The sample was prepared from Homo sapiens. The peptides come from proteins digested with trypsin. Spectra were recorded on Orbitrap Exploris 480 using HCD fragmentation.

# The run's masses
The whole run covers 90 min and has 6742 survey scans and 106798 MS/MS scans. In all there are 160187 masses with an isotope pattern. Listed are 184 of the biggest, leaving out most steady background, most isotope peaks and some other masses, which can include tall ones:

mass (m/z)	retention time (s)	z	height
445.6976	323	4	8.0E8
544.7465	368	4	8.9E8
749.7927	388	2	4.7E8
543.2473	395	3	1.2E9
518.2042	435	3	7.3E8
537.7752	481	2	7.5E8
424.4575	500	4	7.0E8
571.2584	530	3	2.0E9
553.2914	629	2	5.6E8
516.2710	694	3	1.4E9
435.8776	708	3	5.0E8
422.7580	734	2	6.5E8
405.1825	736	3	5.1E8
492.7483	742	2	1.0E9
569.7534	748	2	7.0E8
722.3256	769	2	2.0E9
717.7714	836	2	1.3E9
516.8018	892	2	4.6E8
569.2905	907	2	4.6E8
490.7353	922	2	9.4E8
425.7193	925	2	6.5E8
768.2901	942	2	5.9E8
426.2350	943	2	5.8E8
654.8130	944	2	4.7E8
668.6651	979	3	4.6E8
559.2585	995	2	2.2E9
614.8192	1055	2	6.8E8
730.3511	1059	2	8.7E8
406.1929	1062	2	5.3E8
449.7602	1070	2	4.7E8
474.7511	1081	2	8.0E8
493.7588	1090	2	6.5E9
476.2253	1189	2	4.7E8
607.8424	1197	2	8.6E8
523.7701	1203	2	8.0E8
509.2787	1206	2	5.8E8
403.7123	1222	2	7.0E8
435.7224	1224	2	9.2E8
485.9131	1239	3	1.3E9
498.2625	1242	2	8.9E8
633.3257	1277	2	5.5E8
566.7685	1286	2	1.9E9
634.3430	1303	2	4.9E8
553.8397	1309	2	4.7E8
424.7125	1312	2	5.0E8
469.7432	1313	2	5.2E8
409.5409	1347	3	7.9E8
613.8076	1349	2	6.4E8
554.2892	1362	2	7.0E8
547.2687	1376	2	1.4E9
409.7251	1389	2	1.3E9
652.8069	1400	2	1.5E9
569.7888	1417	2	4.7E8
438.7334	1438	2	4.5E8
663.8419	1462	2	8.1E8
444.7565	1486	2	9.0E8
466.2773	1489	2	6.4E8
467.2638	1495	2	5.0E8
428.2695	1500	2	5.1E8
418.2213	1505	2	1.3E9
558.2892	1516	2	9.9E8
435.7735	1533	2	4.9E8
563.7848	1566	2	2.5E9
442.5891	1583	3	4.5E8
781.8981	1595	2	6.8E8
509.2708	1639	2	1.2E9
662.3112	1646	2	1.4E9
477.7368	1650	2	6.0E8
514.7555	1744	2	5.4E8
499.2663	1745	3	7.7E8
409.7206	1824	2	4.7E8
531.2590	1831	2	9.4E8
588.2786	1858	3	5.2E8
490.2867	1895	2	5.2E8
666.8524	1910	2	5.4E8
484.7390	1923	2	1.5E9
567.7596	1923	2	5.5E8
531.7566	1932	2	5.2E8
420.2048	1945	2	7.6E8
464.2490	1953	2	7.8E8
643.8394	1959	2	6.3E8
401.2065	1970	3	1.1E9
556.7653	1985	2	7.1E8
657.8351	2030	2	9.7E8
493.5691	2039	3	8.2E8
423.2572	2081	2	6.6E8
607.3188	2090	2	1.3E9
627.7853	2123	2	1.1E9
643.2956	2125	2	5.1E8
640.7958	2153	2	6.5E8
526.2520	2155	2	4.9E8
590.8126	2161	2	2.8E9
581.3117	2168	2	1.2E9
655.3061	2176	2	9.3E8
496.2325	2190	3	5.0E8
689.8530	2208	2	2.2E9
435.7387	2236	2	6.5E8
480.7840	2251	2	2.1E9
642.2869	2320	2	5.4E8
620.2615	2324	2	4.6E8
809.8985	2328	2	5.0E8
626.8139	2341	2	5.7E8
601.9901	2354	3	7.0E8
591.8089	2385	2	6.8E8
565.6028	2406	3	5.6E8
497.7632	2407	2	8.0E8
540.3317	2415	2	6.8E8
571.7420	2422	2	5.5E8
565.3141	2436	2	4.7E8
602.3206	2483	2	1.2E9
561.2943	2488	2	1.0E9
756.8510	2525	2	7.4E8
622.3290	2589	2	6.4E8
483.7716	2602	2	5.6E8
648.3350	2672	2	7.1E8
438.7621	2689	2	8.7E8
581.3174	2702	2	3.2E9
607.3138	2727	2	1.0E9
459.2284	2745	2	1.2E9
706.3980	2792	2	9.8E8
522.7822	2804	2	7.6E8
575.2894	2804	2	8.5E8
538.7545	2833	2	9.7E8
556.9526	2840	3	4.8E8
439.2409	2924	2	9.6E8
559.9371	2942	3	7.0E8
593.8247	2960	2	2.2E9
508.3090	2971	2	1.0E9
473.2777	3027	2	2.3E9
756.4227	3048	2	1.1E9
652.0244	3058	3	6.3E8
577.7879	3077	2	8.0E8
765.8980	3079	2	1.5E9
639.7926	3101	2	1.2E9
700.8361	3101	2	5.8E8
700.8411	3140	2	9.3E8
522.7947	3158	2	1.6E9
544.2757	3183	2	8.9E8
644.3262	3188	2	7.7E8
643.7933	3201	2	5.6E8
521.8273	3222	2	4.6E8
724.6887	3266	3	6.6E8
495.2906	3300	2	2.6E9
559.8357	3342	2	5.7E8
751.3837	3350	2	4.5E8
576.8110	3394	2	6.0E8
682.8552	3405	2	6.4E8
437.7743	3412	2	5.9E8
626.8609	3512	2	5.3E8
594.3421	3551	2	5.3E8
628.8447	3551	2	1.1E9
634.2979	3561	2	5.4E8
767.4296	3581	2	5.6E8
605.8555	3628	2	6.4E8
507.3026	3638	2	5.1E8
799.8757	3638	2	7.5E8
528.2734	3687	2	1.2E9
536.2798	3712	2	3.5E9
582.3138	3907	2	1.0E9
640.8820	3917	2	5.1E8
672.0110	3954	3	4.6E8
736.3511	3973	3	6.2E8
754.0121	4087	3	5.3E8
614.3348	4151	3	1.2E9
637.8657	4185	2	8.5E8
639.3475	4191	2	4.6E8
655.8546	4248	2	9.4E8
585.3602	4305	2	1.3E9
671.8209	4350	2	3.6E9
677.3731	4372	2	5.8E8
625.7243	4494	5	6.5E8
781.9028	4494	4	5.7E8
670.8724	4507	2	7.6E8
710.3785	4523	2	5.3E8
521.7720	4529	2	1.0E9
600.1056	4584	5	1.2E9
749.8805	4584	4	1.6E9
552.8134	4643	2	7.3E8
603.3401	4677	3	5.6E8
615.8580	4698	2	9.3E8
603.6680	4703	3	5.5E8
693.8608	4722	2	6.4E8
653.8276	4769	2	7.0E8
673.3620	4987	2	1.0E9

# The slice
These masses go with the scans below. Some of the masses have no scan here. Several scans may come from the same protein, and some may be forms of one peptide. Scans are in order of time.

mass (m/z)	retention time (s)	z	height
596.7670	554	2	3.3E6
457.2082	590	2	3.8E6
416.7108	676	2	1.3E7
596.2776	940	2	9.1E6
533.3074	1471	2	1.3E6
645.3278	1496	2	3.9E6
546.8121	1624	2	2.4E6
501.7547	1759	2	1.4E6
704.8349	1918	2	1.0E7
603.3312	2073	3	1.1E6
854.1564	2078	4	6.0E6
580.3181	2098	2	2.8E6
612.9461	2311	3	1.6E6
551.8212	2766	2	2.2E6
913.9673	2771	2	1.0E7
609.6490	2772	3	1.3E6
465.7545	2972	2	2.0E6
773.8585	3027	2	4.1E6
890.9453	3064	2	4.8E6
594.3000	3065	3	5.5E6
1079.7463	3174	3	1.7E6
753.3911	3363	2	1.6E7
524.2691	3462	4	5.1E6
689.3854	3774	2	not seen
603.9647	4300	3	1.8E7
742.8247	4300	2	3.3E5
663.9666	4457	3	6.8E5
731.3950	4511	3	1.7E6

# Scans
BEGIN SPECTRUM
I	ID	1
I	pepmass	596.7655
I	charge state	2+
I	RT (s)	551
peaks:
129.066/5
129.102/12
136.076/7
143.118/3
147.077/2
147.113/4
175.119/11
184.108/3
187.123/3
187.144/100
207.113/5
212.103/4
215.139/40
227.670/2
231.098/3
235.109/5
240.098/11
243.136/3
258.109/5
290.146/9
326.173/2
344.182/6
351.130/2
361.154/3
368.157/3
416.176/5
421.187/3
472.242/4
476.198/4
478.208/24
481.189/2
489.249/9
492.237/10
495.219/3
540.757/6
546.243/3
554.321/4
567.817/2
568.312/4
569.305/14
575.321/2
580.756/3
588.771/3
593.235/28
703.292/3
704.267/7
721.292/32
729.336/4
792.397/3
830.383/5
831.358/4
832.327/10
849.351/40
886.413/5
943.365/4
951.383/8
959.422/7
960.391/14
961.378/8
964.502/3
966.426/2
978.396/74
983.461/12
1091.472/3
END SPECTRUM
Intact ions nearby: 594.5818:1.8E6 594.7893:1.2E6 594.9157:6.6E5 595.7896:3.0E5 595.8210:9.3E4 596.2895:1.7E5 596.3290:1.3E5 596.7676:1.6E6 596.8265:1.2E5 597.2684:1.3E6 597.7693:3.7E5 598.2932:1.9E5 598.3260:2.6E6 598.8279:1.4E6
Suggested sequence: TLEQQDGMDR
Estimated probability: 0.99
Protein: Integrin beta-2 (ITGB2, P05107)
Ion assignments:
- 175.119: y(1)
- 187.144: a(2)
- 215.139: b(2)
- 240.098: int EQ-18
- 243.136: int LE
- 258.109: int EQ
- 290.146: y(2)
- 326.173: b(3)-18
- 344.182: b(3)
- 361.154: y(6)(2+)
- 416.176: y(7)-18(2+)
- 421.187: y(3)
- 472.242: b(4)
- 478.208: y(4)
- 481.189: y(8)-17(2+)
- 546.243: y(9)(2+)
- 593.235: y(5)
- 704.267: y(6)-17
- 721.292: y(6)
- 832.327: y(7)-17
- 849.351: y(7)
- 960.391: y(8)-18
- 978.396: y(8)
- 1091.472: y(9)

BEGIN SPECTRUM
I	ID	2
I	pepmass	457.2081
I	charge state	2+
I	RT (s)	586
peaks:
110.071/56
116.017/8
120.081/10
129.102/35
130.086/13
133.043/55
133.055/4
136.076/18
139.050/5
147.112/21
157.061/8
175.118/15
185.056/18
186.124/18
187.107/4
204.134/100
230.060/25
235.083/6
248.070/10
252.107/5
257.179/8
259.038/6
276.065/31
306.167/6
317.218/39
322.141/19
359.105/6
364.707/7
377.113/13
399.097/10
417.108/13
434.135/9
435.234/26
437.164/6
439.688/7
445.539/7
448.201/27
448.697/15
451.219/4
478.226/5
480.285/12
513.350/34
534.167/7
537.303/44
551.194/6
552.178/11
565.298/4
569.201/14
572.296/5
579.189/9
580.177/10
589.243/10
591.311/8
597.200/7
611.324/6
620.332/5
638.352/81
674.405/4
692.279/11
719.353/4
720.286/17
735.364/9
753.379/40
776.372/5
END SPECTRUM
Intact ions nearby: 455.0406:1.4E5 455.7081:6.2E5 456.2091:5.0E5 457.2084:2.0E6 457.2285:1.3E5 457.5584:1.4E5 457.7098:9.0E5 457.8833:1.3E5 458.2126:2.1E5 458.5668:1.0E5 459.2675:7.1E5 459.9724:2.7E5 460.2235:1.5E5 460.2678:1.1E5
Suggested sequence: C[Carbamidomethyl]DTGYIGK
Estimated probability: 0.99
Protein: Integrin beta-2 (ITGB2, P05107)
Ion assignments:
- 129.102: y(1)-18
- 130.086: y(1)-17
- 133.043: a(1)
- 136.076: Y immonium
- 147.112: y(1)
- 186.124: y(2)-18
- 187.107: y(2)-17
- 204.134: y(2)
- 248.070: a(2)
- 276.065: b(2)
- 317.218: y(3)
- 322.141: int TGY
- 359.105: b(3)-18
- 377.113: b(3)
- 434.135: b(4)
- 437.164: int DTGY
- 448.201: precursor-18(2+)
- 448.697: precursor-17(2+)
- 480.285: y(4)
- 537.303: y(5)
- 569.201: a(5)
- 579.189: b(5)-18
- 597.200: b(5)
- 638.352: y(6)
- 735.364: y(7)-18
- 753.379: y(7)

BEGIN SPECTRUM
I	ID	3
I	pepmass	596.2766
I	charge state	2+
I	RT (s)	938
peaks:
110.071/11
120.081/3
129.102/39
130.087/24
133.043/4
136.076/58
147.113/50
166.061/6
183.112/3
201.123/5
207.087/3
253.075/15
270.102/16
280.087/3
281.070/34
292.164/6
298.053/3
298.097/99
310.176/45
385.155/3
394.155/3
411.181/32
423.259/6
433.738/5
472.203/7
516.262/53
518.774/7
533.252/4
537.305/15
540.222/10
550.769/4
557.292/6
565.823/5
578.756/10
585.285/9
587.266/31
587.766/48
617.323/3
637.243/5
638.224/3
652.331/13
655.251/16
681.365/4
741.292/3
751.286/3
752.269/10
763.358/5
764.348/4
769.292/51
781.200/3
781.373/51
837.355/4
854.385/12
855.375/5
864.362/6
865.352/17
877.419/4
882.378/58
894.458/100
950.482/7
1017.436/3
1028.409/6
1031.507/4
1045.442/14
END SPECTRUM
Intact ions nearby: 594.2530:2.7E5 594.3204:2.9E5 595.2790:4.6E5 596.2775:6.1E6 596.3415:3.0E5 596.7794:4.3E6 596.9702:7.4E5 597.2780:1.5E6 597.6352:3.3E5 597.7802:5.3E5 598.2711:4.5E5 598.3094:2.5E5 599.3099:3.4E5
Suggested sequence: C[Carbamidomethyl]HLEDNLYK
Estimated probability: 0.99
Protein: Integrin beta-2 (ITGB2, P05107)
Ion assignments:
- 110.071: H immonium
- 129.102: y(1)-18
- 130.087: y(1)-17
- 133.043: a(1)
- 136.076: Y immonium
- 147.113: y(1)
- 270.102: a(2)
- 280.087: b(2)-18
- 292.164: y(2)-18
- 298.097: b(2)
- 310.176: y(2)
- 385.155: b(6)(2+)
- 411.181: b(3)
- 423.259: y(3)
- 472.203: int LEDN
- 516.262: y(8)(2+)
- 537.305: y(4)
- 540.222: b(4)
- 587.266: precursor-18(2+)
- 587.766: precursor-17(2+)
- 637.243: b(5)-18
- 652.331: y(5)
- 655.251: b(5)
- 751.286: b(6)-18
- 752.269: b(6)-17
- 763.358: y(6)-18
- 764.348: y(6)-17
- 769.292: b(6)
- 781.373: y(6)
- 854.385: a(7)
- 864.362: b(7)-18
- 865.352: b(7)-17
- 882.378: b(7)
- 894.458: y(7)
- 1028.409: b(8)-17
- 1031.507: y(8)
- 1045.442: b(8)

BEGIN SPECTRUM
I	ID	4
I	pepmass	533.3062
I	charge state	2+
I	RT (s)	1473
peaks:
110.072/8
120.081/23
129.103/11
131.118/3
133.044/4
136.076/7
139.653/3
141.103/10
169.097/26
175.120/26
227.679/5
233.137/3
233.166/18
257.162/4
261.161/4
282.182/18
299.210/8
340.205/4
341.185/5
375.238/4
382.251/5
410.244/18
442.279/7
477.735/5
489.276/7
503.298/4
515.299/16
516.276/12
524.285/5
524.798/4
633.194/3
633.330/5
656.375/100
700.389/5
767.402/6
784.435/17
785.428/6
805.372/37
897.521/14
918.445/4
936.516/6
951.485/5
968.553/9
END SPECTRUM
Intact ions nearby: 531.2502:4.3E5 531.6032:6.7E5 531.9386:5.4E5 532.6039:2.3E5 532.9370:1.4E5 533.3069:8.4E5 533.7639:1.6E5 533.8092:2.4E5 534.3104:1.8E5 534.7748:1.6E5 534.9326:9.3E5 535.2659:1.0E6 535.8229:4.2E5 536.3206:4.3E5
Suggested sequence: PALQPSPSIR
Estimated probability: 0.99
Protein: TBC1 domain family member 10A (TBC1D10A, Q9BXI6)
Ion assignments:
- 141.103: a(2)
- 169.097: b(2)
- 175.120: y(1)
- 282.182: b(3)
- 375.238: y(3)
- 410.244: b(4)
- 524.798: precursor-17(2+)
- 656.375: y(6)
- 767.402: y(7)-17
- 784.435: y(7)
- 897.521: y(8)
- 968.553: y(9)

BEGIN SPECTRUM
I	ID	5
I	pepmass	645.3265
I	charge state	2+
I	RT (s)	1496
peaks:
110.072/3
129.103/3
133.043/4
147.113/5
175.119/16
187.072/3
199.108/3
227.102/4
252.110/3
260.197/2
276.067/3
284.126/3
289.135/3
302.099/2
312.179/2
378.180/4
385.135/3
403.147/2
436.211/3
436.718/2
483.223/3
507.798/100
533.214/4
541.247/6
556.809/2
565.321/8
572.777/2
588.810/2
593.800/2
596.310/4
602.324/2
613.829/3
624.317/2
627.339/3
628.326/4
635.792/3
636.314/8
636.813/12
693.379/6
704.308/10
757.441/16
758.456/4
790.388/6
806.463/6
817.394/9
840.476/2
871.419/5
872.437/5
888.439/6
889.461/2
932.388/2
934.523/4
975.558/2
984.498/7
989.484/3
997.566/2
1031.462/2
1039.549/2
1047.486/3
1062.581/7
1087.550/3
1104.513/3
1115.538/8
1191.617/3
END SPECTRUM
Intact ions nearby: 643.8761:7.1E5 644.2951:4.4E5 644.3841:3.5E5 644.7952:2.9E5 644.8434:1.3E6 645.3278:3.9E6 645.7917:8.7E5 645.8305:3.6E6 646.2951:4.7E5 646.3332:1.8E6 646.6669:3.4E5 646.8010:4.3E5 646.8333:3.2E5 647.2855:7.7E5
Suggested sequence: C[Carbamidomethyl]DTRPQLLMR
Estimated probability: 0.99
Protein: Integrin beta-2 (ITGB2, P05107)
Ion assignments:
- 133.043: a(1)
- 175.119: y(1)
- 276.067: b(2)
- 289.135: y(2)-17
- 436.211: b(7)(2+)
- 507.798: y(8)(2+)
- 533.214: b(4)
- 565.321: y(9)(2+)
- 636.813: precursor-17(2+)
- 757.441: y(6)
- 871.419: b(7)
- 984.498: b(8)
- 997.566: y(8)-17
- 1087.550: a(9)
- 1115.538: b(9)

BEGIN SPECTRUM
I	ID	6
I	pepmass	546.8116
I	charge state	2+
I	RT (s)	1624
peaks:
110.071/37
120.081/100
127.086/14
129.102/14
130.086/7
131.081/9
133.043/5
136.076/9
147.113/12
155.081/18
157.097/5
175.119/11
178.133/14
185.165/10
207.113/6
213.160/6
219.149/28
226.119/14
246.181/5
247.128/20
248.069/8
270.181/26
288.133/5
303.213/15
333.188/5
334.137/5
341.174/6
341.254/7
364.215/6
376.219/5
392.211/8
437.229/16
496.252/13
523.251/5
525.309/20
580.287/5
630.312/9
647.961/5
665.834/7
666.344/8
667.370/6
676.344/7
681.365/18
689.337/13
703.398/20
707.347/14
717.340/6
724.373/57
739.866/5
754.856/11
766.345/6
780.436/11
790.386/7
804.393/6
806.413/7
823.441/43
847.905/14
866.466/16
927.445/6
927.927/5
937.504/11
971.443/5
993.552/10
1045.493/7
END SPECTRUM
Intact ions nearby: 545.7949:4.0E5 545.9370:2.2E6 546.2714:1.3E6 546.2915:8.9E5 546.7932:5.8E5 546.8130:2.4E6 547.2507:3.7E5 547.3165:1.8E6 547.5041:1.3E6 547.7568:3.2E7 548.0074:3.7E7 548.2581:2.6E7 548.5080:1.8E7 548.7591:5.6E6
Suggested sequence: VGIVGK[Carbamyl]YGTR
Estimated probability: 0.90
Protein: Large ribosomal subunit protein eL43 (RPL37A, P61513)
Ion assignments:
- 129.102: a(2)
- 136.076: Y immonium
- 157.097: b(2)
- 175.119: y(1)
- 270.181: b(3)
- 333.188: y(3)
- 496.252: y(4)
- 707.347: y(6)-17
- 724.373: y(6)
- 806.413: y(7)-17
- 823.441: y(7)
- 993.552: y(9)

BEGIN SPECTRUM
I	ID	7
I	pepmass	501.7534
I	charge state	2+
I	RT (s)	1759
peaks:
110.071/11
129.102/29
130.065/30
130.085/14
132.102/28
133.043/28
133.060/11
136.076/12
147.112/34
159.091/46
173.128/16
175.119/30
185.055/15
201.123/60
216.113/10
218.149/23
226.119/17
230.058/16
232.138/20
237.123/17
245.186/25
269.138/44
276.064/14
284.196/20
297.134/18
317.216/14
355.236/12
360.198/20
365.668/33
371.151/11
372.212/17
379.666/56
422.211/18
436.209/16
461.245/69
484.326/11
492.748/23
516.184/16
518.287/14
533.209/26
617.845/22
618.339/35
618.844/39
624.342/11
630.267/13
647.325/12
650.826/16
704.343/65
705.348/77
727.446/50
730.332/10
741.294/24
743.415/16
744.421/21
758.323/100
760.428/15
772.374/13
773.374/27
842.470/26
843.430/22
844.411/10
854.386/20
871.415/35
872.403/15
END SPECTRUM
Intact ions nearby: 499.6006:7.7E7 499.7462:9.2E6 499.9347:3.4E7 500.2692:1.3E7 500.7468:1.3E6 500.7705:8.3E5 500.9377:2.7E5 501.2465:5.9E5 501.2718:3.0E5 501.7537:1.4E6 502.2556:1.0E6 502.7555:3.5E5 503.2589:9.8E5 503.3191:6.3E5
Against scan 5, the neutral mass is about 287.15 Da lighter. The peaks in common include scan 5's b(2), b(4), b(7) and b(7)(2+).
Suggested sequence: C[Carbamidomethyl]DTRPQLL
Estimated probability: 0.99
Protein: Integrin beta-2 (ITGB2, P05107)
Ion assignments:
- 132.102: y(1)
- 133.043: a(1)
- 245.186: y(2)
- 276.064: b(2)
- 355.236: y(3)-18
- 371.151: b(6)-17(2+)
- 379.666: b(6)(2+)
- 436.209: b(7)(2+)
- 492.748: precursor-18(2+)
- 516.184: b(4)-17
- 533.209: b(4)
- 630.267: b(5)
- 727.446: y(6)
- 730.332: a(6)
- 741.294: b(6)-17
- 758.323: b(6)
- 842.470: y(7)
- 854.386: b(7)-17
- 871.415: b(7)

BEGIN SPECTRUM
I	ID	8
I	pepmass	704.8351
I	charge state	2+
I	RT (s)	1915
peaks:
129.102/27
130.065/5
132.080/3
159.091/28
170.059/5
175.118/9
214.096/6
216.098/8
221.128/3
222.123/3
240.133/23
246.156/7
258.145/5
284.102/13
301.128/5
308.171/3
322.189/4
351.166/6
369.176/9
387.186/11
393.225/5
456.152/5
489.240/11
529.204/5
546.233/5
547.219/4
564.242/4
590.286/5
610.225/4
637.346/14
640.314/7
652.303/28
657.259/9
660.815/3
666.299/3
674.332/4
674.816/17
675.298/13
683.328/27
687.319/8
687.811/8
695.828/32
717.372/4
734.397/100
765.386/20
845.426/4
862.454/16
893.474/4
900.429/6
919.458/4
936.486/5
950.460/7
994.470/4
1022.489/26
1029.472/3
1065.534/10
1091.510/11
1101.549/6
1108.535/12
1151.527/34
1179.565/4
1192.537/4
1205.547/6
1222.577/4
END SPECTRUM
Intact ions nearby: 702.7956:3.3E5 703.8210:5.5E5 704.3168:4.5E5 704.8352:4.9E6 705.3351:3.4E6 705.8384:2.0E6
Suggested sequence: EKEC[Carbamidomethyl]QPPFAFR
Estimated probability: 0.99
Protein: Integrin beta-2 (ITGB2, P05107)
Ion assignments:
- 175.118: y(1)
- 240.133: b(2)-18
- 258.145: b(2)
- 322.189: y(2)
- 369.176: b(3)-18
- 387.186: b(3)
- 393.225: y(3)
- 529.204: b(4)-18
- 546.233: int KEC[Carbamidomethyl]Q
- 547.219: b(4)
- 637.346: y(5)
- 640.314: y(10)(2+)
- 657.259: b(5)-18
- 695.828: precursor-18(2+)
- 717.372: y(6)-17
- 734.397: y(6)
- 845.426: y(7)-17
- 862.454: y(7)
- 1022.489: y(8)
- 1151.527: y(9)

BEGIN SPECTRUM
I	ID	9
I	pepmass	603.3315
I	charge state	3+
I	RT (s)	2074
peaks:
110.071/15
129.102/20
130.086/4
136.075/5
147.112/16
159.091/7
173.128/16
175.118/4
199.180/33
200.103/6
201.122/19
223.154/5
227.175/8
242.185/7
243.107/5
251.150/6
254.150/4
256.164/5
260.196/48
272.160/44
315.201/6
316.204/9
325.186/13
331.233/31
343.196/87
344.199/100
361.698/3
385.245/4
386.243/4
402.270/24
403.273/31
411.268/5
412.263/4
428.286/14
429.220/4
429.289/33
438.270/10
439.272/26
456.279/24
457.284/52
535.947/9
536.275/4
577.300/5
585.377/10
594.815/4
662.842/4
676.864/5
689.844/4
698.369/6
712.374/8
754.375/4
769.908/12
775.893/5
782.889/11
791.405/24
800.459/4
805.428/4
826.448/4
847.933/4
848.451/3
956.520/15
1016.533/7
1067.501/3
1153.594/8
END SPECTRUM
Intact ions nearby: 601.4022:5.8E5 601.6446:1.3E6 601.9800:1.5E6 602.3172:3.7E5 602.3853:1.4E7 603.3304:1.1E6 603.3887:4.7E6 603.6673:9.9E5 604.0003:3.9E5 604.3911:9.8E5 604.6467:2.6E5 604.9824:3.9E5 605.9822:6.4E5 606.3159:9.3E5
Suggested sequence: IIWAK[Carbamyl]HSEVQQANLK
Estimated probability: 0.85
Protein: Coatomer subunit beta' (COPB2, P35606)
Ion assignments:
- 110.071: H immonium
- 129.102: y(1)-18
- 130.086: y(1)-17
- 147.112: y(1)
- 159.091: W immonium
- 199.180: a(2)
- 227.175: b(2)
- 242.185: y(2)-18
- 260.196: y(2)
- 429.220: int WAK[Carbamyl]
- 577.300: y(10)(2+)
- 662.842: y(11)(2+)
- 698.369: y(12)(2+)
- 782.889: y(13)-17(2+)
- 791.405: y(13)(2+)
- 800.459: y(7)
- 1016.533: y(9)
- 1153.594: y(10)

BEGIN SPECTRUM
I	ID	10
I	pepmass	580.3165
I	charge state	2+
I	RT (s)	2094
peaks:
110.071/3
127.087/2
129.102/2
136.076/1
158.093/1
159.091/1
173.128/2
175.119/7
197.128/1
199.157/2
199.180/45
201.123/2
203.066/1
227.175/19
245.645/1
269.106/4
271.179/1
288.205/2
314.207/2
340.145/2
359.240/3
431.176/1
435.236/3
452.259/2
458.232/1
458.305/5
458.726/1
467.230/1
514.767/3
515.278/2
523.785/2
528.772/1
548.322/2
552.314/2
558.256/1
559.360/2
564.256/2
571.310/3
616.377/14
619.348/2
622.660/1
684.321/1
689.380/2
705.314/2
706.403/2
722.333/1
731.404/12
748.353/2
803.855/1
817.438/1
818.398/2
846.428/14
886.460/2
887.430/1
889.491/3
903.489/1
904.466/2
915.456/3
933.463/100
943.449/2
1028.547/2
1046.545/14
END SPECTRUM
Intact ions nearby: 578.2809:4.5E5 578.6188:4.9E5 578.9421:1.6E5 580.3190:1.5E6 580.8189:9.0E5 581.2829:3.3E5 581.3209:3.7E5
Suggested sequence: ILSDDGTVALR
Estimated probability: 0.99
Protein: Prolyl endopeptidase (PREP, P48147)
Ion assignments:
- 158.093: y(1)-17
- 173.128: int LS-28
- 175.119: y(1)
- 199.180: a(2)
- 201.123: int LS
- 203.066: int SD
- 227.175: b(2)
- 271.179: y(2)-17
- 288.205: y(2)
- 314.207: b(3)
- 359.240: y(3)
- 431.176: int LSDD
- 458.232: y(9)-18(2+)
- 458.305: y(4)
- 458.726: y(9)-17(2+)
- 467.230: y(9)(2+)
- 514.767: y(10)-18(2+)
- 559.360: y(5)
- 571.310: precursor-18(2+)
- 616.377: y(6)
- 684.321: b(7)-18
- 731.404: y(7)
- 846.428: y(8)
- 915.456: y(9)-18
- 933.463: y(9)
- 1028.547: y(10)-18
- 1046.545: y(10)

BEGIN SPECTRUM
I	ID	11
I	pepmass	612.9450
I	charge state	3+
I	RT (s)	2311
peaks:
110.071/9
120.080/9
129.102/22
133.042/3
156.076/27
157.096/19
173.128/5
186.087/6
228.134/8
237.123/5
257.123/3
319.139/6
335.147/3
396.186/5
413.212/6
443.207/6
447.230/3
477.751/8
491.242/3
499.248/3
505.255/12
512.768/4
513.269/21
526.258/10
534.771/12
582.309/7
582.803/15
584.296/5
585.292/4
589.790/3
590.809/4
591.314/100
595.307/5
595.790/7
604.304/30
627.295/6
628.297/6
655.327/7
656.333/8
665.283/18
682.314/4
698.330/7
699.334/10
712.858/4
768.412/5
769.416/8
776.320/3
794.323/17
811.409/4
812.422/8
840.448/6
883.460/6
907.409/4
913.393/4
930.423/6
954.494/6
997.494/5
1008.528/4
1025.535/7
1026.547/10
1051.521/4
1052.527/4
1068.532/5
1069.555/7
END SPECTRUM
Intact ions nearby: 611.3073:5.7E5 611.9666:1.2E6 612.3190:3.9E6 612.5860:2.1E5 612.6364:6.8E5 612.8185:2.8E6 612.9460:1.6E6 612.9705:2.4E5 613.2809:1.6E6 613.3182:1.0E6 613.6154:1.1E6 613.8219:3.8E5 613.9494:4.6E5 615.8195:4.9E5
Suggested sequence: SLC[Carbamidomethyl]HGK[Carbamyl]GFLEC[Carbamidomethyl]GIC[Carbamidomethyl]R
Estimated probability: 0.30
Runners-up: [Carbamyl]-SLC[Carbamidomethyl]HGKGFLEC[Carbamidomethyl]GIC[Carbamidomethyl]R, 0.05
The fragments leave the site open.
Protein: Integrin beta-2 (ITGB2, P05107), if the peptide is right
Ion assignments for the leading candidate:
- 110.071: H immonium
- 120.080: F immonium
- 133.042: C(cam) immonium
- 173.128: a(2)
- 335.147: y(2)
- 505.255: y(4)
- 665.283: y(5)
- 776.320: y(6)-18
- 794.323: y(6)
- 907.409: y(7)
- 913.393: b(8)-17
- 930.423: b(8)

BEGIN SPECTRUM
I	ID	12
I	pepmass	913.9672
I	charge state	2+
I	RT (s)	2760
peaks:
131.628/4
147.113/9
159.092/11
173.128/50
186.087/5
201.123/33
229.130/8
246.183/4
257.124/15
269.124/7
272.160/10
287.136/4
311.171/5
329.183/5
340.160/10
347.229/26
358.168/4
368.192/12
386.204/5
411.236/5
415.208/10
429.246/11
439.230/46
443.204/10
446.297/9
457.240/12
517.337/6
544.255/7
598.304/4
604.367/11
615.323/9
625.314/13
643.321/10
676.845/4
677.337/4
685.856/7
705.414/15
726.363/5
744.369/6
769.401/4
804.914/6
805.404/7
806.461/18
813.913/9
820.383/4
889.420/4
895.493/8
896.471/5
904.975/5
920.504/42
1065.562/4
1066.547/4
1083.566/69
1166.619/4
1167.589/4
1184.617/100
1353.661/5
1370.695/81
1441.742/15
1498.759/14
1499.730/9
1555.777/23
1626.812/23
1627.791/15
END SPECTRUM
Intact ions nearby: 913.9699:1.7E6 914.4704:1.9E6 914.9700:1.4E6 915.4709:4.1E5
Suggested sequence: TVAGGAWTYNTTSAVTVK
Estimated probability: 0.99
Protein: Large ribosomal subunit protein eL43 (RPL37A, P61513)
Ion assignments:
- 147.113: y(1)
- 159.092: W immonium
- 173.128: a(2)
- 186.087: int AGG
- 201.123: b(2)
- 246.183: y(2)
- 257.124: int AGGA
- 272.160: b(3)
- 311.171: b(4)-18
- 329.183: b(4)
- 347.229: y(3)
- 368.192: b(5)-18
- 386.204: b(5)
- 429.246: a(6)
- 439.230: b(6)-18
- 446.297: y(4)
- 457.240: b(6)
- 517.337: y(5)
- 604.367: y(6)
- 615.323: a(7)
- 625.314: b(7)-18
- 643.321: b(7)
- 676.845: y(12)-18(2+)
- 677.337: y(12)-17(2+)
- 685.856: y(12)(2+)
- 705.414: y(7)
- 726.363: b(8)-18
- 744.369: b(8)
- 804.914: y(16)-18(2+)
- 805.404: y(16)-17(2+)
- 806.461: y(8)
- 813.913: y(16)(2+)
- 889.420: b(9)-18
- 920.504: y(9)
- 1065.562: y(10)-18
- 1066.547: y(10)-17
- 1083.566: y(10)
- 1166.619: y(11)-18
- 1167.589: y(11)-17
- 1184.617: y(11)
- 1353.661: y(12)-17
- 1370.695: y(12)
- 1441.742: y(13)
- 1498.759: y(14)
- 1555.777: y(15)
- 1626.812: y(16)

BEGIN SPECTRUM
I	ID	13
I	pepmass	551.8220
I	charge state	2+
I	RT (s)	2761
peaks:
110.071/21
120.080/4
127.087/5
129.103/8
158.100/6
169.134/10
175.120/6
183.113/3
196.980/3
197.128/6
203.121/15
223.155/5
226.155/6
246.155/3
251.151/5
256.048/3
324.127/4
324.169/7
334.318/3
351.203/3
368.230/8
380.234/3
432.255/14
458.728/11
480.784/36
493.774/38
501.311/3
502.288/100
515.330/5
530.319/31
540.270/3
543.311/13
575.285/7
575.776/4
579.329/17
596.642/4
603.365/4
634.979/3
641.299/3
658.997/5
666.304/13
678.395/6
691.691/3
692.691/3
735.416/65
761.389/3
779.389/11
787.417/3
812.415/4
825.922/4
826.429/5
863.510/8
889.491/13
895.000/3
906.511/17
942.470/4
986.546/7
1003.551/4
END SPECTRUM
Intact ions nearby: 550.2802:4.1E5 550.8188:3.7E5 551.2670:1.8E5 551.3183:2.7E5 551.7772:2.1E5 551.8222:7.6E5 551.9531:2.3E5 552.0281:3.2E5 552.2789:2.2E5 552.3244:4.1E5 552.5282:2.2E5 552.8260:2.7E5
Suggested sequence: VPK[Carbamyl]GVFSGLR
Estimated probability: 0.90
Protein: Biglycan (BGN, P21810)
Ion assignments:
- 120.080: F immonium
- 169.134: a(2)
- 175.120: y(1)
- 197.128: b(2)
- 351.203: b(3)-17
- 368.230: b(3)
- 432.255: y(4)
- 493.774: y(9)-17(2+)
- 502.288: y(9)(2+)
- 543.311: precursor-17(2+)
- 579.329: y(5)
- 678.395: y(6)
- 735.416: y(7)
- 889.491: y(8)-17
- 906.511: y(8)
- 986.546: y(9)-17

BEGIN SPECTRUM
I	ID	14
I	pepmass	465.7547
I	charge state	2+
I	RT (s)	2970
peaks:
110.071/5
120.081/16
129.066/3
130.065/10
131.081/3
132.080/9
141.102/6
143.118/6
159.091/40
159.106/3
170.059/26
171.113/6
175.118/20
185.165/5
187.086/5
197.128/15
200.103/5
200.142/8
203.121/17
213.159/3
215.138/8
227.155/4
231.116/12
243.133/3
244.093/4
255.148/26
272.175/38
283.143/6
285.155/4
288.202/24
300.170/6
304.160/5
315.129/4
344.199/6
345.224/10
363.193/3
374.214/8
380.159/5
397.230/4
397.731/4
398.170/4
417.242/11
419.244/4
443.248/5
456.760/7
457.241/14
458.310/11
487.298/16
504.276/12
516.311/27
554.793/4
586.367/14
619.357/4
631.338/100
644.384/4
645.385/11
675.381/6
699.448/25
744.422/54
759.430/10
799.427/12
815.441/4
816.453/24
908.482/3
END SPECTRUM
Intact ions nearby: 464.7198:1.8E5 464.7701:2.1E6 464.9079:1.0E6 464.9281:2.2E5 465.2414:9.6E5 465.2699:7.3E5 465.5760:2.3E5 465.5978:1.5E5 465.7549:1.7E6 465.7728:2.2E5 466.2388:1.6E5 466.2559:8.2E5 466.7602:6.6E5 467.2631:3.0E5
Suggested sequence: WLDVIER
Estimated probability: 0.99
Protein: TBC1 domain family member 10A (TBC1D10A, Q9BXI6)
Ion assignments:
- 159.091: W immonium
- 175.118: y(1)
- 185.165: int VI-28
- 213.159: int VI
- 215.138: int IE-28
- 243.133: int IE
- 272.175: a(2)
- 300.170: b(2)
- 304.160: y(2)
- 417.242: y(3)
- 457.241: precursor-17(2+)
- 516.311: y(4)
- 631.338: y(5)
- 744.422: y(6)
Another precursor seems to contribute: MVLVLGAAR [z=2] - b(2) 231.116, b(3) 344.199, y(4) 374.214, y(5) 487.298, y(6) 586.367, y(7) 699.448

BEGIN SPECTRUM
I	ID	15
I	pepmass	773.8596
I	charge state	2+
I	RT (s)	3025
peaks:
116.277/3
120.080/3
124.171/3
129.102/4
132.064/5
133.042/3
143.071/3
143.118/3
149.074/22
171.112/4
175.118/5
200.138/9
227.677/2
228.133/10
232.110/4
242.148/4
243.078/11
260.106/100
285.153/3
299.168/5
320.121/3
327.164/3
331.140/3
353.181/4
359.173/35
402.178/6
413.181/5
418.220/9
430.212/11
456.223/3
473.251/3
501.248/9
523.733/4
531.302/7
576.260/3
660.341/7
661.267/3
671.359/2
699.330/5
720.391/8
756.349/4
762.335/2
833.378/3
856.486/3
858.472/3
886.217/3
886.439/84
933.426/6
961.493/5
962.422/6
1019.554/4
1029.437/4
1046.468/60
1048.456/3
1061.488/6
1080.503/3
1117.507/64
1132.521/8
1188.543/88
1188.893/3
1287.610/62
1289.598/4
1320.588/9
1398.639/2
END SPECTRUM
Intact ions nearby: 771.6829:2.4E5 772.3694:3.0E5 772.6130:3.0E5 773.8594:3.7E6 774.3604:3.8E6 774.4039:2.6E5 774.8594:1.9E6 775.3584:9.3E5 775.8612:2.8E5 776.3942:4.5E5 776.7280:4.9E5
Suggested sequence: MQVAAC[Carbamidomethyl]PEEIGWR
Estimated probability: 0.99
Protein: Integrin beta-2 (ITGB2, P05107)
Ion assignments:
- 133.042: C(cam) immonium
- 143.118: int VA-28
- 171.112: int VA
- 175.118: y(1)
- 200.138: int QV-28
- 228.133: int QV
- 232.110: a(2)
- 242.148: int VAA
- 243.078: b(2)-17
- 260.106: b(2)
- 299.168: int QVA
- 359.173: b(3)
- 402.178: int VAAC[Carbamidomethyl]
- 413.181: b(4)-17
- 418.220: y(3)
- 430.212: b(4)
- 473.251: a(5)
- 501.248: b(5)
- 523.733: y(8)(2+)
- 531.302: y(4)
- 660.341: y(5)
- 699.330: y(12)-18(2+)
- 886.439: y(7)
- 1029.437: y(8)-17
- 1046.468: y(8)
- 1117.507: y(9)
- 1188.543: y(10)
- 1287.610: y(11)
- 1398.639: y(12)-17

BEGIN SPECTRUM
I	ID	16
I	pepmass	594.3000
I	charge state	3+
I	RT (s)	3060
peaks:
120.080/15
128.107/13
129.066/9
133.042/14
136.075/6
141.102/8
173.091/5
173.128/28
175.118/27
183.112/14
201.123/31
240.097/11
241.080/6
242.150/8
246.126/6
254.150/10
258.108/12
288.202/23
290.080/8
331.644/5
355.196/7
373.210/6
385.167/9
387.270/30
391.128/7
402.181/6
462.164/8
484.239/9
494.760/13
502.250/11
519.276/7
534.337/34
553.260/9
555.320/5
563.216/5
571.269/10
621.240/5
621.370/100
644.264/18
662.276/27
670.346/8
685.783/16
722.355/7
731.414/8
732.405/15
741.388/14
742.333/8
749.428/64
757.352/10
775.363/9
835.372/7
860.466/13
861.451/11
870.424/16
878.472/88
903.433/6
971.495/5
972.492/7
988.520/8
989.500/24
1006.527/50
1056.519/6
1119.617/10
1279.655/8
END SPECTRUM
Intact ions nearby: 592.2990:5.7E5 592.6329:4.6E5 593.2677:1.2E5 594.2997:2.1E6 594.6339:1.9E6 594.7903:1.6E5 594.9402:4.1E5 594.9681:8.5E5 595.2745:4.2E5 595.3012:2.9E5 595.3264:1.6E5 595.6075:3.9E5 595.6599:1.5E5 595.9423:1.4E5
Suggested sequence: VTATEC[Carbamidomethyl]IQEQSFVIR
Estimated probability: 0.99
Protein: Integrin beta-2 (ITGB2, P05107)
Ion assignments:
- 120.080: F immonium
- 133.042: C(cam) immonium
- 173.091: int TA
- 173.128: a(2)
- 175.118: y(1)
- 183.112: b(2)-18
- 201.123: b(2)
- 240.097: int QE-18
- 242.150: int IQ
- 254.150: b(3)-18
- 258.108: int QE
- 288.202: y(2)
- 290.080: int EC[Carbamidomethyl]
- 355.196: b(4)-18
- 373.210: b(4)
- 387.270: y(3)
- 391.128: int TEC[Carbamidomethyl]
- 402.181: int C[Carbamidomethyl]IQ
- 462.164: int ATEC[Carbamidomethyl]
- 484.239: b(5)-18
- 494.760: y(8)-18(2+)
- 502.250: b(5)
- 534.337: y(4)
- 621.370: y(5)
- 644.264: b(6)-18
- 662.276: b(6)
- 731.414: y(6)-18
- 732.405: y(6)-17
- 749.428: y(6)
- 757.352: b(7)-18
- 775.363: b(7)
- 860.466: y(7)-18
- 861.451: y(7)-17
- 878.472: y(7)
- 988.520: y(8)-18
- 989.500: y(8)-17
- 1006.527: y(8)
- 1119.617: y(9)
- 1279.655: y(10)

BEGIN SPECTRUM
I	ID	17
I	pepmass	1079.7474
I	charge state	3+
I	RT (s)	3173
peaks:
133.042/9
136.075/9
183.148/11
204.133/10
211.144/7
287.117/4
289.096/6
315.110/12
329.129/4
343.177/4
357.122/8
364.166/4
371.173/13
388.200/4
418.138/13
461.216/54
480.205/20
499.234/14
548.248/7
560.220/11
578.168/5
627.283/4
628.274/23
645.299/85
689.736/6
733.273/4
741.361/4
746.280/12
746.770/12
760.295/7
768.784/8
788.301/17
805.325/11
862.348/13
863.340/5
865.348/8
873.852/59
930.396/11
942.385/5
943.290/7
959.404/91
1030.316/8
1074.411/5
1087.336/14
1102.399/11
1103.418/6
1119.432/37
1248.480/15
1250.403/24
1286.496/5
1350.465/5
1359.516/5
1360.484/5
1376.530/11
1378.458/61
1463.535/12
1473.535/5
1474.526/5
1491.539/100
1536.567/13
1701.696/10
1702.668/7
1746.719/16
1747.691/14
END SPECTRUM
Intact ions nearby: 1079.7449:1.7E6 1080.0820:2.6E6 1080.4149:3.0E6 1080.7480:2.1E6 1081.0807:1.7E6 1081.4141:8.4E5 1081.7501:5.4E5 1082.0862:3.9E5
Suggested sequence: C[Carbamidomethyl]N[Ammonia-loss]VC[Carbamidomethyl]EC[Carbamidomethyl]HSGYQLPLC[Carbamidomethyl]QEC[Carbamidomethyl]PGC[Carbamidomethyl]PSPC[Carbamidomethyl]GK
Estimated probability: 0.70
Protein: Integrin beta-2 (ITGB2, P05107), if the peptide is right
Ion assignments:
- 133.042: a(1)
- 136.075: Y immonium
- 183.148: int LP-28
- 204.133: y(2)
- 211.144: int LP
- 289.096: int C[Carbamidomethyl]Q
- 315.110: int C[Carbamidomethyl]PG
- 329.129: a(3)
- 357.122: b(3)
- 364.166: y(3)
- 371.173: int PLC[Carbamidomethyl]
- 418.138: int C[Carbamidomethyl]QE
- 461.216: y(4)
- 480.205: y(9)(2+)
- 499.234: int PLC[Carbamidomethyl]Q
- 548.248: y(5)
- 560.220: y(10)(2+)
- 578.168: int C[Carbamidomethyl]QEC[Carbamidomethyl]
- 627.283: y(6)-18
- 628.274: y(6)-17
- 645.299: y(6)
- 689.736: b(11)(2+)
- 746.280: b(12)(2+)
- 768.784: y(13)(2+)
- 788.301: y(7)-17
- 805.325: y(7)
- 862.348: y(8)
- 865.348: y(15)-17(2+)
- 873.852: y(15)(2+)
- 930.396: y(16)(2+)
- 942.385: y(9)-17
- 943.290: b(7)
- 959.404: y(9)
- 1030.316: b(8)
- 1087.336: b(9)
- 1102.399: y(10)-17
- 1119.432: y(10)
- 1248.480: y(11)
- 1250.403: b(10)
- 1350.465: a(11)
- 1359.516: y(12)-17
- 1376.530: y(12)
- 1378.458: b(11)
- 1473.535: b(12)-18
- 1474.526: b(12)-17
- 1491.539: b(12)
- 1536.567: y(13)
- 1701.696: b(14)
- 1746.719: y(15)

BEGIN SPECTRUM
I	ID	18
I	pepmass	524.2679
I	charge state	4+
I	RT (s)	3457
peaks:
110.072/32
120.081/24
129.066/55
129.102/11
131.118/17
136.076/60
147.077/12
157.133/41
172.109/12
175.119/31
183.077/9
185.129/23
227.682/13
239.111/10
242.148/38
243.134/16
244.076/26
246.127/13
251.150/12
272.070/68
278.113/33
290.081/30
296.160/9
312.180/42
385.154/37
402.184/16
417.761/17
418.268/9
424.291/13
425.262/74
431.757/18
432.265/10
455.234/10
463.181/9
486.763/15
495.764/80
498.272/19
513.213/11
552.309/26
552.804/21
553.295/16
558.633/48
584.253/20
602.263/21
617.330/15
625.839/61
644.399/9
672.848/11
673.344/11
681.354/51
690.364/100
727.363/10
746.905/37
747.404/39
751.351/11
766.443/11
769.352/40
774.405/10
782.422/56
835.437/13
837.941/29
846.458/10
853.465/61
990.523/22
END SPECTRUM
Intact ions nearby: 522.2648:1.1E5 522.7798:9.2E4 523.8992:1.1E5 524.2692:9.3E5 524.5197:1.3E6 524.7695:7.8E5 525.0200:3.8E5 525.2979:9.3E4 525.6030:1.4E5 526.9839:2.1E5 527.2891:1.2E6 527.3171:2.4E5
Suggested sequence: EC[Carbamidomethyl]LQALEFLHSNQVIHR
Estimated probability: 0.99
Protein: Serine/threonine-protein kinase PAK 1 (PAK1, Q13153)
Ion assignments:
- 110.072: H immonium
- 120.081: F immonium
- 157.133: int AL-28
- 175.119: y(1)
- 185.129: int AL
- 242.148: int LQ
- 243.134: int LE
- 251.150: int LH
- 272.070: b(2)-18
- 290.081: b(2)
- 312.180: y(2)
- 385.154: b(3)-18
- 402.184: int C[Carbamidomethyl]LQ
- 425.262: y(3)
- 486.763: y(8)-18(2+)
- 495.764: y(8)(2+)
- 498.272: y(12)(3+)
- 513.213: b(4)-18
- 552.309: y(9)(2+)
- 584.253: b(5)-18
- 602.263: b(5)
- 617.330: y(10)-17(2+)
- 625.839: y(10)(2+)
- 681.354: y(11)-18(2+)
- 690.364: y(11)(2+)
- 746.905: y(12)(2+)
- 747.404: y(12)(2+) 13C
- 766.443: y(6)
- 782.422: y(13)(2+)
- 837.941: y(14)-17(2+)
- 846.458: y(14)(2+)
- 853.465: y(7)
- 990.523: y(8)

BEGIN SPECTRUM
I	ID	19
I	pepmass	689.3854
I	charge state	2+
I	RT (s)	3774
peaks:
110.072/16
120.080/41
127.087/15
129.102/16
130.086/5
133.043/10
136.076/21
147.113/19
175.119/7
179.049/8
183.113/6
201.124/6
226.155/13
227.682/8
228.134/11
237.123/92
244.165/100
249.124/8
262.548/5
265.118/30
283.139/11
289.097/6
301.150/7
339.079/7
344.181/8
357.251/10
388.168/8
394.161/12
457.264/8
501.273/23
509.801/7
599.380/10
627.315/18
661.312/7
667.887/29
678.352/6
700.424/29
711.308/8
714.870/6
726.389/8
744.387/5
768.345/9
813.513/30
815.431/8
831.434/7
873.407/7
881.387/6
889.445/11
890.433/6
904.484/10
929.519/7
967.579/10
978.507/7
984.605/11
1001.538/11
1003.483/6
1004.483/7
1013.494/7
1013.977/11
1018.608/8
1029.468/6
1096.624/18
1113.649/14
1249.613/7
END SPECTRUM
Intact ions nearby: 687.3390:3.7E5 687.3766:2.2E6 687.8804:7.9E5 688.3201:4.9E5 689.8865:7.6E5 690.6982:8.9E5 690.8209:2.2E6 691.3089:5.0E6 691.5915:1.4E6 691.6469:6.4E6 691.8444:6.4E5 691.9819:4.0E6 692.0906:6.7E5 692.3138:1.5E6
Suggested sequence: TYEK[Carbamyl]LTEIIPK
Estimated probability: 0.90
Protein: Integrin beta-2 (ITGB2, P05107)
Ion assignments:
- 129.102: y(1)-18
- 130.086: y(1)-17
- 136.076: Y immonium
- 147.113: y(1)
- 226.155: y(2)-18
- 237.123: a(2)
- 244.165: y(2)
- 265.118: b(2)
- 283.139: int EK[Carbamyl]-18
- 301.150: int EK[Carbamyl]
- 344.181: int LTE
- 357.251: y(3)
- 394.161: b(3)
- 457.264: int LTEI
- 599.380: y(5)
- 661.312: b(5)-17
- 678.352: b(5)
- 700.424: y(6)
- 813.513: y(7)
- 890.433: b(7)-18
- 967.579: y(8)-17
- 984.605: y(8)
- 1004.483: b(8)-17
- 1096.624: y(9)-17
- 1113.649: y(9)

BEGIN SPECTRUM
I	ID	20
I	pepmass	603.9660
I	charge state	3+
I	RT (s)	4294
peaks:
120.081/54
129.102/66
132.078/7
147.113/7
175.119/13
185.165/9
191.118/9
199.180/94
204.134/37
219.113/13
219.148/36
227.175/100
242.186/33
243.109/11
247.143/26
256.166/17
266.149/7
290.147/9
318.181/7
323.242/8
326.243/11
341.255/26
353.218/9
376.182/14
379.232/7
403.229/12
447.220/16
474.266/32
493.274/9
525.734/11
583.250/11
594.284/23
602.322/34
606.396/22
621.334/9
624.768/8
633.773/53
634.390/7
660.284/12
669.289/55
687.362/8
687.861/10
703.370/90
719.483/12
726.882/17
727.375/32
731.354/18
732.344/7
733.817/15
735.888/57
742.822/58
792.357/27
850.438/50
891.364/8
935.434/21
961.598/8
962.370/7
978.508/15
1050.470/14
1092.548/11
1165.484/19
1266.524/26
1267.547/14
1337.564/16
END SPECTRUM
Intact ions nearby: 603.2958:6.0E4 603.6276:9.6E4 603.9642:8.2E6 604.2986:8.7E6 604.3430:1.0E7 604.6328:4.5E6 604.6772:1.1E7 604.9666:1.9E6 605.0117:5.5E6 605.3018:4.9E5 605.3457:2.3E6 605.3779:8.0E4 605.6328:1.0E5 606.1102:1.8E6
Suggested sequence: LLVFATDDGFHFAGDGK
Estimated probability: 0.99
Protein: Integrin beta-2 (ITGB2, P05107)
Ion assignments:
- 120.081: F immonium
- 129.102: y(1)-18
- 147.113: y(1)
- 191.118: int FA-28
- 199.180: a(2)
- 204.134: y(2)
- 219.113: int FA
- 219.148: int VF-28
- 227.175: b(2)
- 247.143: int VF
- 318.181: int VFA
- 326.243: b(3)
- 376.182: y(4)
- 447.220: y(5)
- 525.734: y(10)(2+)
- 583.250: y(11)(2+)
- 594.284: y(6)
- 624.768: y(12)-18(2+)
- 633.773: y(12)(2+)
- 660.284: y(13)-18(2+)
- 669.289: y(13)(2+)
- 731.354: y(7)
- 733.817: y(14)-18(2+)
- 742.822: y(14)(2+)
- 792.357: y(15)(2+)
- 935.434: y(9)
- 1050.470: y(10)
- 1165.484: y(11)
- 1266.524: y(12)
- 1337.564: y(13)
Another precursor seems to contribute: LKVPPAINQFTQALDR [z=3] - y(1) 175.119, b(2) 242.186, y(2) 290.147, b(3) 341.255, y(3) 403.229, y(4) 474.266, y(5) 602.322, b(6) 606.396, y(6) 703.370, b(7) 719.483, y(7) 850.438, y(9) 1092.548

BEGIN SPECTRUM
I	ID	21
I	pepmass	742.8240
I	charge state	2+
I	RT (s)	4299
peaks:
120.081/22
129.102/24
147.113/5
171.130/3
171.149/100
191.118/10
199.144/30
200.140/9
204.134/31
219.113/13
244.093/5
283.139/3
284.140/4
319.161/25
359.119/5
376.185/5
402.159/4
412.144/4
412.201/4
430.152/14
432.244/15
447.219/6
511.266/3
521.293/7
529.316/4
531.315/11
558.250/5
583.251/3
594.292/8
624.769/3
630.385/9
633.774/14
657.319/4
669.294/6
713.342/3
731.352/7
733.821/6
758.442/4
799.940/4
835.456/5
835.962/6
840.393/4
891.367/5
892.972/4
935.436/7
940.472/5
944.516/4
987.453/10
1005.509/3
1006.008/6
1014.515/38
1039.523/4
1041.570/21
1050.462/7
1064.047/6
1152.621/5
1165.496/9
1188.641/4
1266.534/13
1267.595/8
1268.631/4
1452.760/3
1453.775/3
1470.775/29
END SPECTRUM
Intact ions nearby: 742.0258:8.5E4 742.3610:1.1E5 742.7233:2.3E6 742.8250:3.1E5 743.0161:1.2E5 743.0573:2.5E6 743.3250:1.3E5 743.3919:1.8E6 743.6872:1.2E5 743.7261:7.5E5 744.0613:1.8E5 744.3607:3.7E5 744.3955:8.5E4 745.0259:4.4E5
Compared with scan 20, this peptide measures about 325.24 Da lighter. The two peak together, so the shorter may have broken off the longer in the ion source. The peaks in common include that scan's y(7), y(9), y(10), y(11), y(11)(2+), y(12), y(12)(2+) and y(13)(2+).
Suggested sequence: FATDDGFHFAGDGK
Estimated probability: 0.99
Protein: Integrin beta-2 (ITGB2, P05107)
Ion assignments:
- 120.081: F immonium
- 129.102: y(1)-18
- 147.113: y(1)
- 191.118: a(2)
- 204.134: y(2)
- 219.113: b(2)
- 244.093: int AGD
- 319.161: y(3)
- 376.185: y(4)
- 447.219: y(5)
- 583.251: y(11)(2+)
- 594.292: y(6)
- 624.769: y(12)-18(2+)
- 633.774: y(12)(2+)
- 669.294: y(13)(2+)
- 713.342: y(7)-18
- 731.352: y(7)
- 733.821: precursor-18(2+)
- 891.367: b(8)
- 935.436: y(9)
- 1050.462: y(10)
- 1165.496: y(11)
- 1266.534: y(12)

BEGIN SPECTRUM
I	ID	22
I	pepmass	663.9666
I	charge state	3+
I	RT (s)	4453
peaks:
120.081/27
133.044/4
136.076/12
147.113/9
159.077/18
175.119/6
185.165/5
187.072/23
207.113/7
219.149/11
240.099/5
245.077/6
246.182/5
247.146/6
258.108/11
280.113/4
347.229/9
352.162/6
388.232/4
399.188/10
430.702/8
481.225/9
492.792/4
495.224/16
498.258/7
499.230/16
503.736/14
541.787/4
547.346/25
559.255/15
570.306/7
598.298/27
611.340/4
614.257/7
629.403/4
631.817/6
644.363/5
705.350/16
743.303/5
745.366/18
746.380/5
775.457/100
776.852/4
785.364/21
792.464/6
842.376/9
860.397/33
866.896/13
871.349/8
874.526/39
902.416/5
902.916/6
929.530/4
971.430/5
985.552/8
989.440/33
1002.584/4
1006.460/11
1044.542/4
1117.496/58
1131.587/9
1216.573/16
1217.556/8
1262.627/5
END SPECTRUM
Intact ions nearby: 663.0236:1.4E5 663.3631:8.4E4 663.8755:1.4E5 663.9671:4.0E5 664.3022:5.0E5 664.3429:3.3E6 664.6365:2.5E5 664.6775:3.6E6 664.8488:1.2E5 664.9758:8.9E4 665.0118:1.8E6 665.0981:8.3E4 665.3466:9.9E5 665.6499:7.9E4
Suggested sequence: DAAYC[Carbamidomethyl]FMSDHYLEVLR
Estimated probability: 0.99
Protein: Kelch repeat and BTB domain-containing protein 11 (KBTBD11, O94819)
Ion assignments:
- 120.081: F immonium
- 133.044: C(cam) immonium
- 136.076: Y immonium
- 159.077: a(2)
- 175.119: y(1)
- 187.072: b(2)
- 240.099: b(3)-18
- 258.108: b(3)
- 629.403: y(5)
- 631.817: y(10)(2+)
- 705.350: y(11)(2+)
- 776.852: y(12)-17(2+)
- 785.364: y(12)(2+)
- 792.464: y(6)
- 866.896: y(13)(2+)
- 902.416: y(14)(2+)
- 902.916: y(14)(2+) 13C
- 929.530: y(7)
- 1044.542: y(8)
- 1131.587: y(9)
- 1262.627: y(10)
Another precursor seems to contribute: FVDHVFDEQVIDSLTVK [z=3] - y(1) 147.113, y(2) 246.182, b(2) 247.146, y(3) 347.229, b(4) 499.230, y(5) 547.346, b(5) 598.298, b(6) 745.366, y(7) 775.457, b(7) 860.397, y(8) 874.526, b(8) 989.440, y(9) 1002.584, b(9) 1117.496, b(10) 1216.573

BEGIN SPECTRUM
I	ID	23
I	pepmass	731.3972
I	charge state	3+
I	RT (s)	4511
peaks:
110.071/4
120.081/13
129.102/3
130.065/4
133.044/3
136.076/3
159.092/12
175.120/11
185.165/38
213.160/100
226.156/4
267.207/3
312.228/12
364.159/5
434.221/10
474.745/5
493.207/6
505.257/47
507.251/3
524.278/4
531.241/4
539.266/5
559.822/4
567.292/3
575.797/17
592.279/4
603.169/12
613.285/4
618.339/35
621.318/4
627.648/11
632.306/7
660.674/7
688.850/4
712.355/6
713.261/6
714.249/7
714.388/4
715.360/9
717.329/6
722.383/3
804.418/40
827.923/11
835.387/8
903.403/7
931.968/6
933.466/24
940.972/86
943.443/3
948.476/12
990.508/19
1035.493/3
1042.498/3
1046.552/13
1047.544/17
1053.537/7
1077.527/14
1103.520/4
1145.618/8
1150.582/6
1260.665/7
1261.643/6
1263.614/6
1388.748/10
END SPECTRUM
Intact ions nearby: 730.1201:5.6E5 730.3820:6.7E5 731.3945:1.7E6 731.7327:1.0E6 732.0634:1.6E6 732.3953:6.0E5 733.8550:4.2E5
Suggested sequence: VLVPEHEKDVLEWIAC[Carbamidomethyl]VR
Estimated probability: 0.90
Protein: Prolyl endopeptidase (PREP, P48147)
Ion assignments:
- 110.071: H immonium
- 133.044: C(cam) immonium
- 159.092: W immonium
- 175.120: y(1)
- 185.165: a(2)
- 213.160: b(2)
- 312.228: b(3)
- 434.221: y(3)
- 493.207: int PEHE
- 505.257: y(4)
- 524.278: b(9)(2+)
- 531.241: int WIAC[Carbamidomethyl]
- 618.339: y(5)
- 627.648: y(15)(3+)
- 660.674: y(16)(3+)
- 804.418: b(7)
- 827.923: y(13)(2+)
- 931.968: y(15)-18(2+)
- 933.466: y(7)
- 940.972: y(15)(2+)
- 990.508: y(16)(2+)
- 1046.552: y(8)
- 1047.544: b(9)
- 1145.618: y(9)
- 1388.748: b(12)

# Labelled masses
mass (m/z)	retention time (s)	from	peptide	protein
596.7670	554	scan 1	TLEQQDGMDR	ITGB2
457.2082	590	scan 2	C[Carbamidomethyl]DTGYIGK	ITGB2
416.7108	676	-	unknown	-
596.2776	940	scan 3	C[Carbamidomethyl]HLEDNLYK	ITGB2
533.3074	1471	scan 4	PALQPSPSIR	TBC1D10A
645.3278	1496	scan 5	C[Carbamidomethyl]DTRPQLLMR	ITGB2
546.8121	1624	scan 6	VGIVGK[Carbamyl]YGTR	RPL37A
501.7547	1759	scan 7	C[Carbamidomethyl]DTRPQLL	ITGB2
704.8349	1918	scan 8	EKEC[Carbamidomethyl]QPPFAFR	ITGB2
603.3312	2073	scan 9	IIWAK[Carbamyl]HSEVQQANLK	COPB2
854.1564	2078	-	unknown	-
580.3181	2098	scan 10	ILSDDGTVALR	PREP
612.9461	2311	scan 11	SLC[Carbamidomethyl]HGK[Carbamyl]GFLEC[Carbamidomethyl]GIC[Carbamidomethyl]R (only a guess)	ITGB2, if the peptide is right
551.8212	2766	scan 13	VPK[Carbamyl]GVFSGLR	BGN
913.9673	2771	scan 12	TVAGGAWTYNTTSAVTVK	RPL37A
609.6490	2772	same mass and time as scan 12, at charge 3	TVAGGAWTYNTTSAVTVK	RPL37A
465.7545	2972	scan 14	WLDVIER	TBC1D10A
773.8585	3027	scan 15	MQVAAC[Carbamidomethyl]PEEIGWR	ITGB2
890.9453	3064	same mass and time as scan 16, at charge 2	VTATEC[Carbamidomethyl]IQEQSFVIR	ITGB2
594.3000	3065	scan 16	VTATEC[Carbamidomethyl]IQEQSFVIR	ITGB2
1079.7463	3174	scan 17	C[Carbamidomethyl]N[Ammonia-loss]VC[Carbamidomethyl]EC[Carbamidomethyl]HSGYQLPLC[Carbamidomethyl]QEC[Carbamidomethyl]PGC[Carbamidomethyl]PSPC[Carbamidomethyl]GK (uncertain)	ITGB2, if the peptide is right
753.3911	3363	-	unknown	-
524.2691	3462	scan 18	EC[Carbamidomethyl]LQALEFLHSNQVIHR	PAK1
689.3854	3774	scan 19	TYEK[Carbamyl]LTEIIPK	ITGB2
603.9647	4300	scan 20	LLVFATDDGFHFAGDGK	ITGB2
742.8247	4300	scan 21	FATDDGFHFAGDGK	ITGB2
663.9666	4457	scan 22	DAAYC[Carbamidomethyl]FMSDHYLEVLR	KBTBD11
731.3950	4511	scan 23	VLVPEHEKDVLEWIAC[Carbamidomethyl]VR	PREP

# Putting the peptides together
- Scans 1, 2, 3, 5, 7, 8, 15, 16, 19, 20 and 21: 11 peptides of Integrin beta-2 (ITGB2, P05107). These scans cover residues 62-71, 195-205, 241-253, 258-274, 286-294, 329-339, 415-429, 472-479 and 675-684 of its 769 residues. Scans 11 and 17 may belong here too.
- Scans 4 and 14: 2 peptides of TBC1 domain family member 10A (TBC1D10A, Q9BXI6). These scans cover residues 150-156 and 402-411 of its 508 residues.
- Scans 6 and 12: 2 peptides of Large ribosomal subunit protein eL43 (RPL37A, P61513). These scans cover residues 8-17 and 63-80 of its 92 residues.
- Scans 10 and 23: 2 peptides of Prolyl endopeptidase (PREP, P48147). These scans cover residues 118-128 and 328-345 of its 710 residues.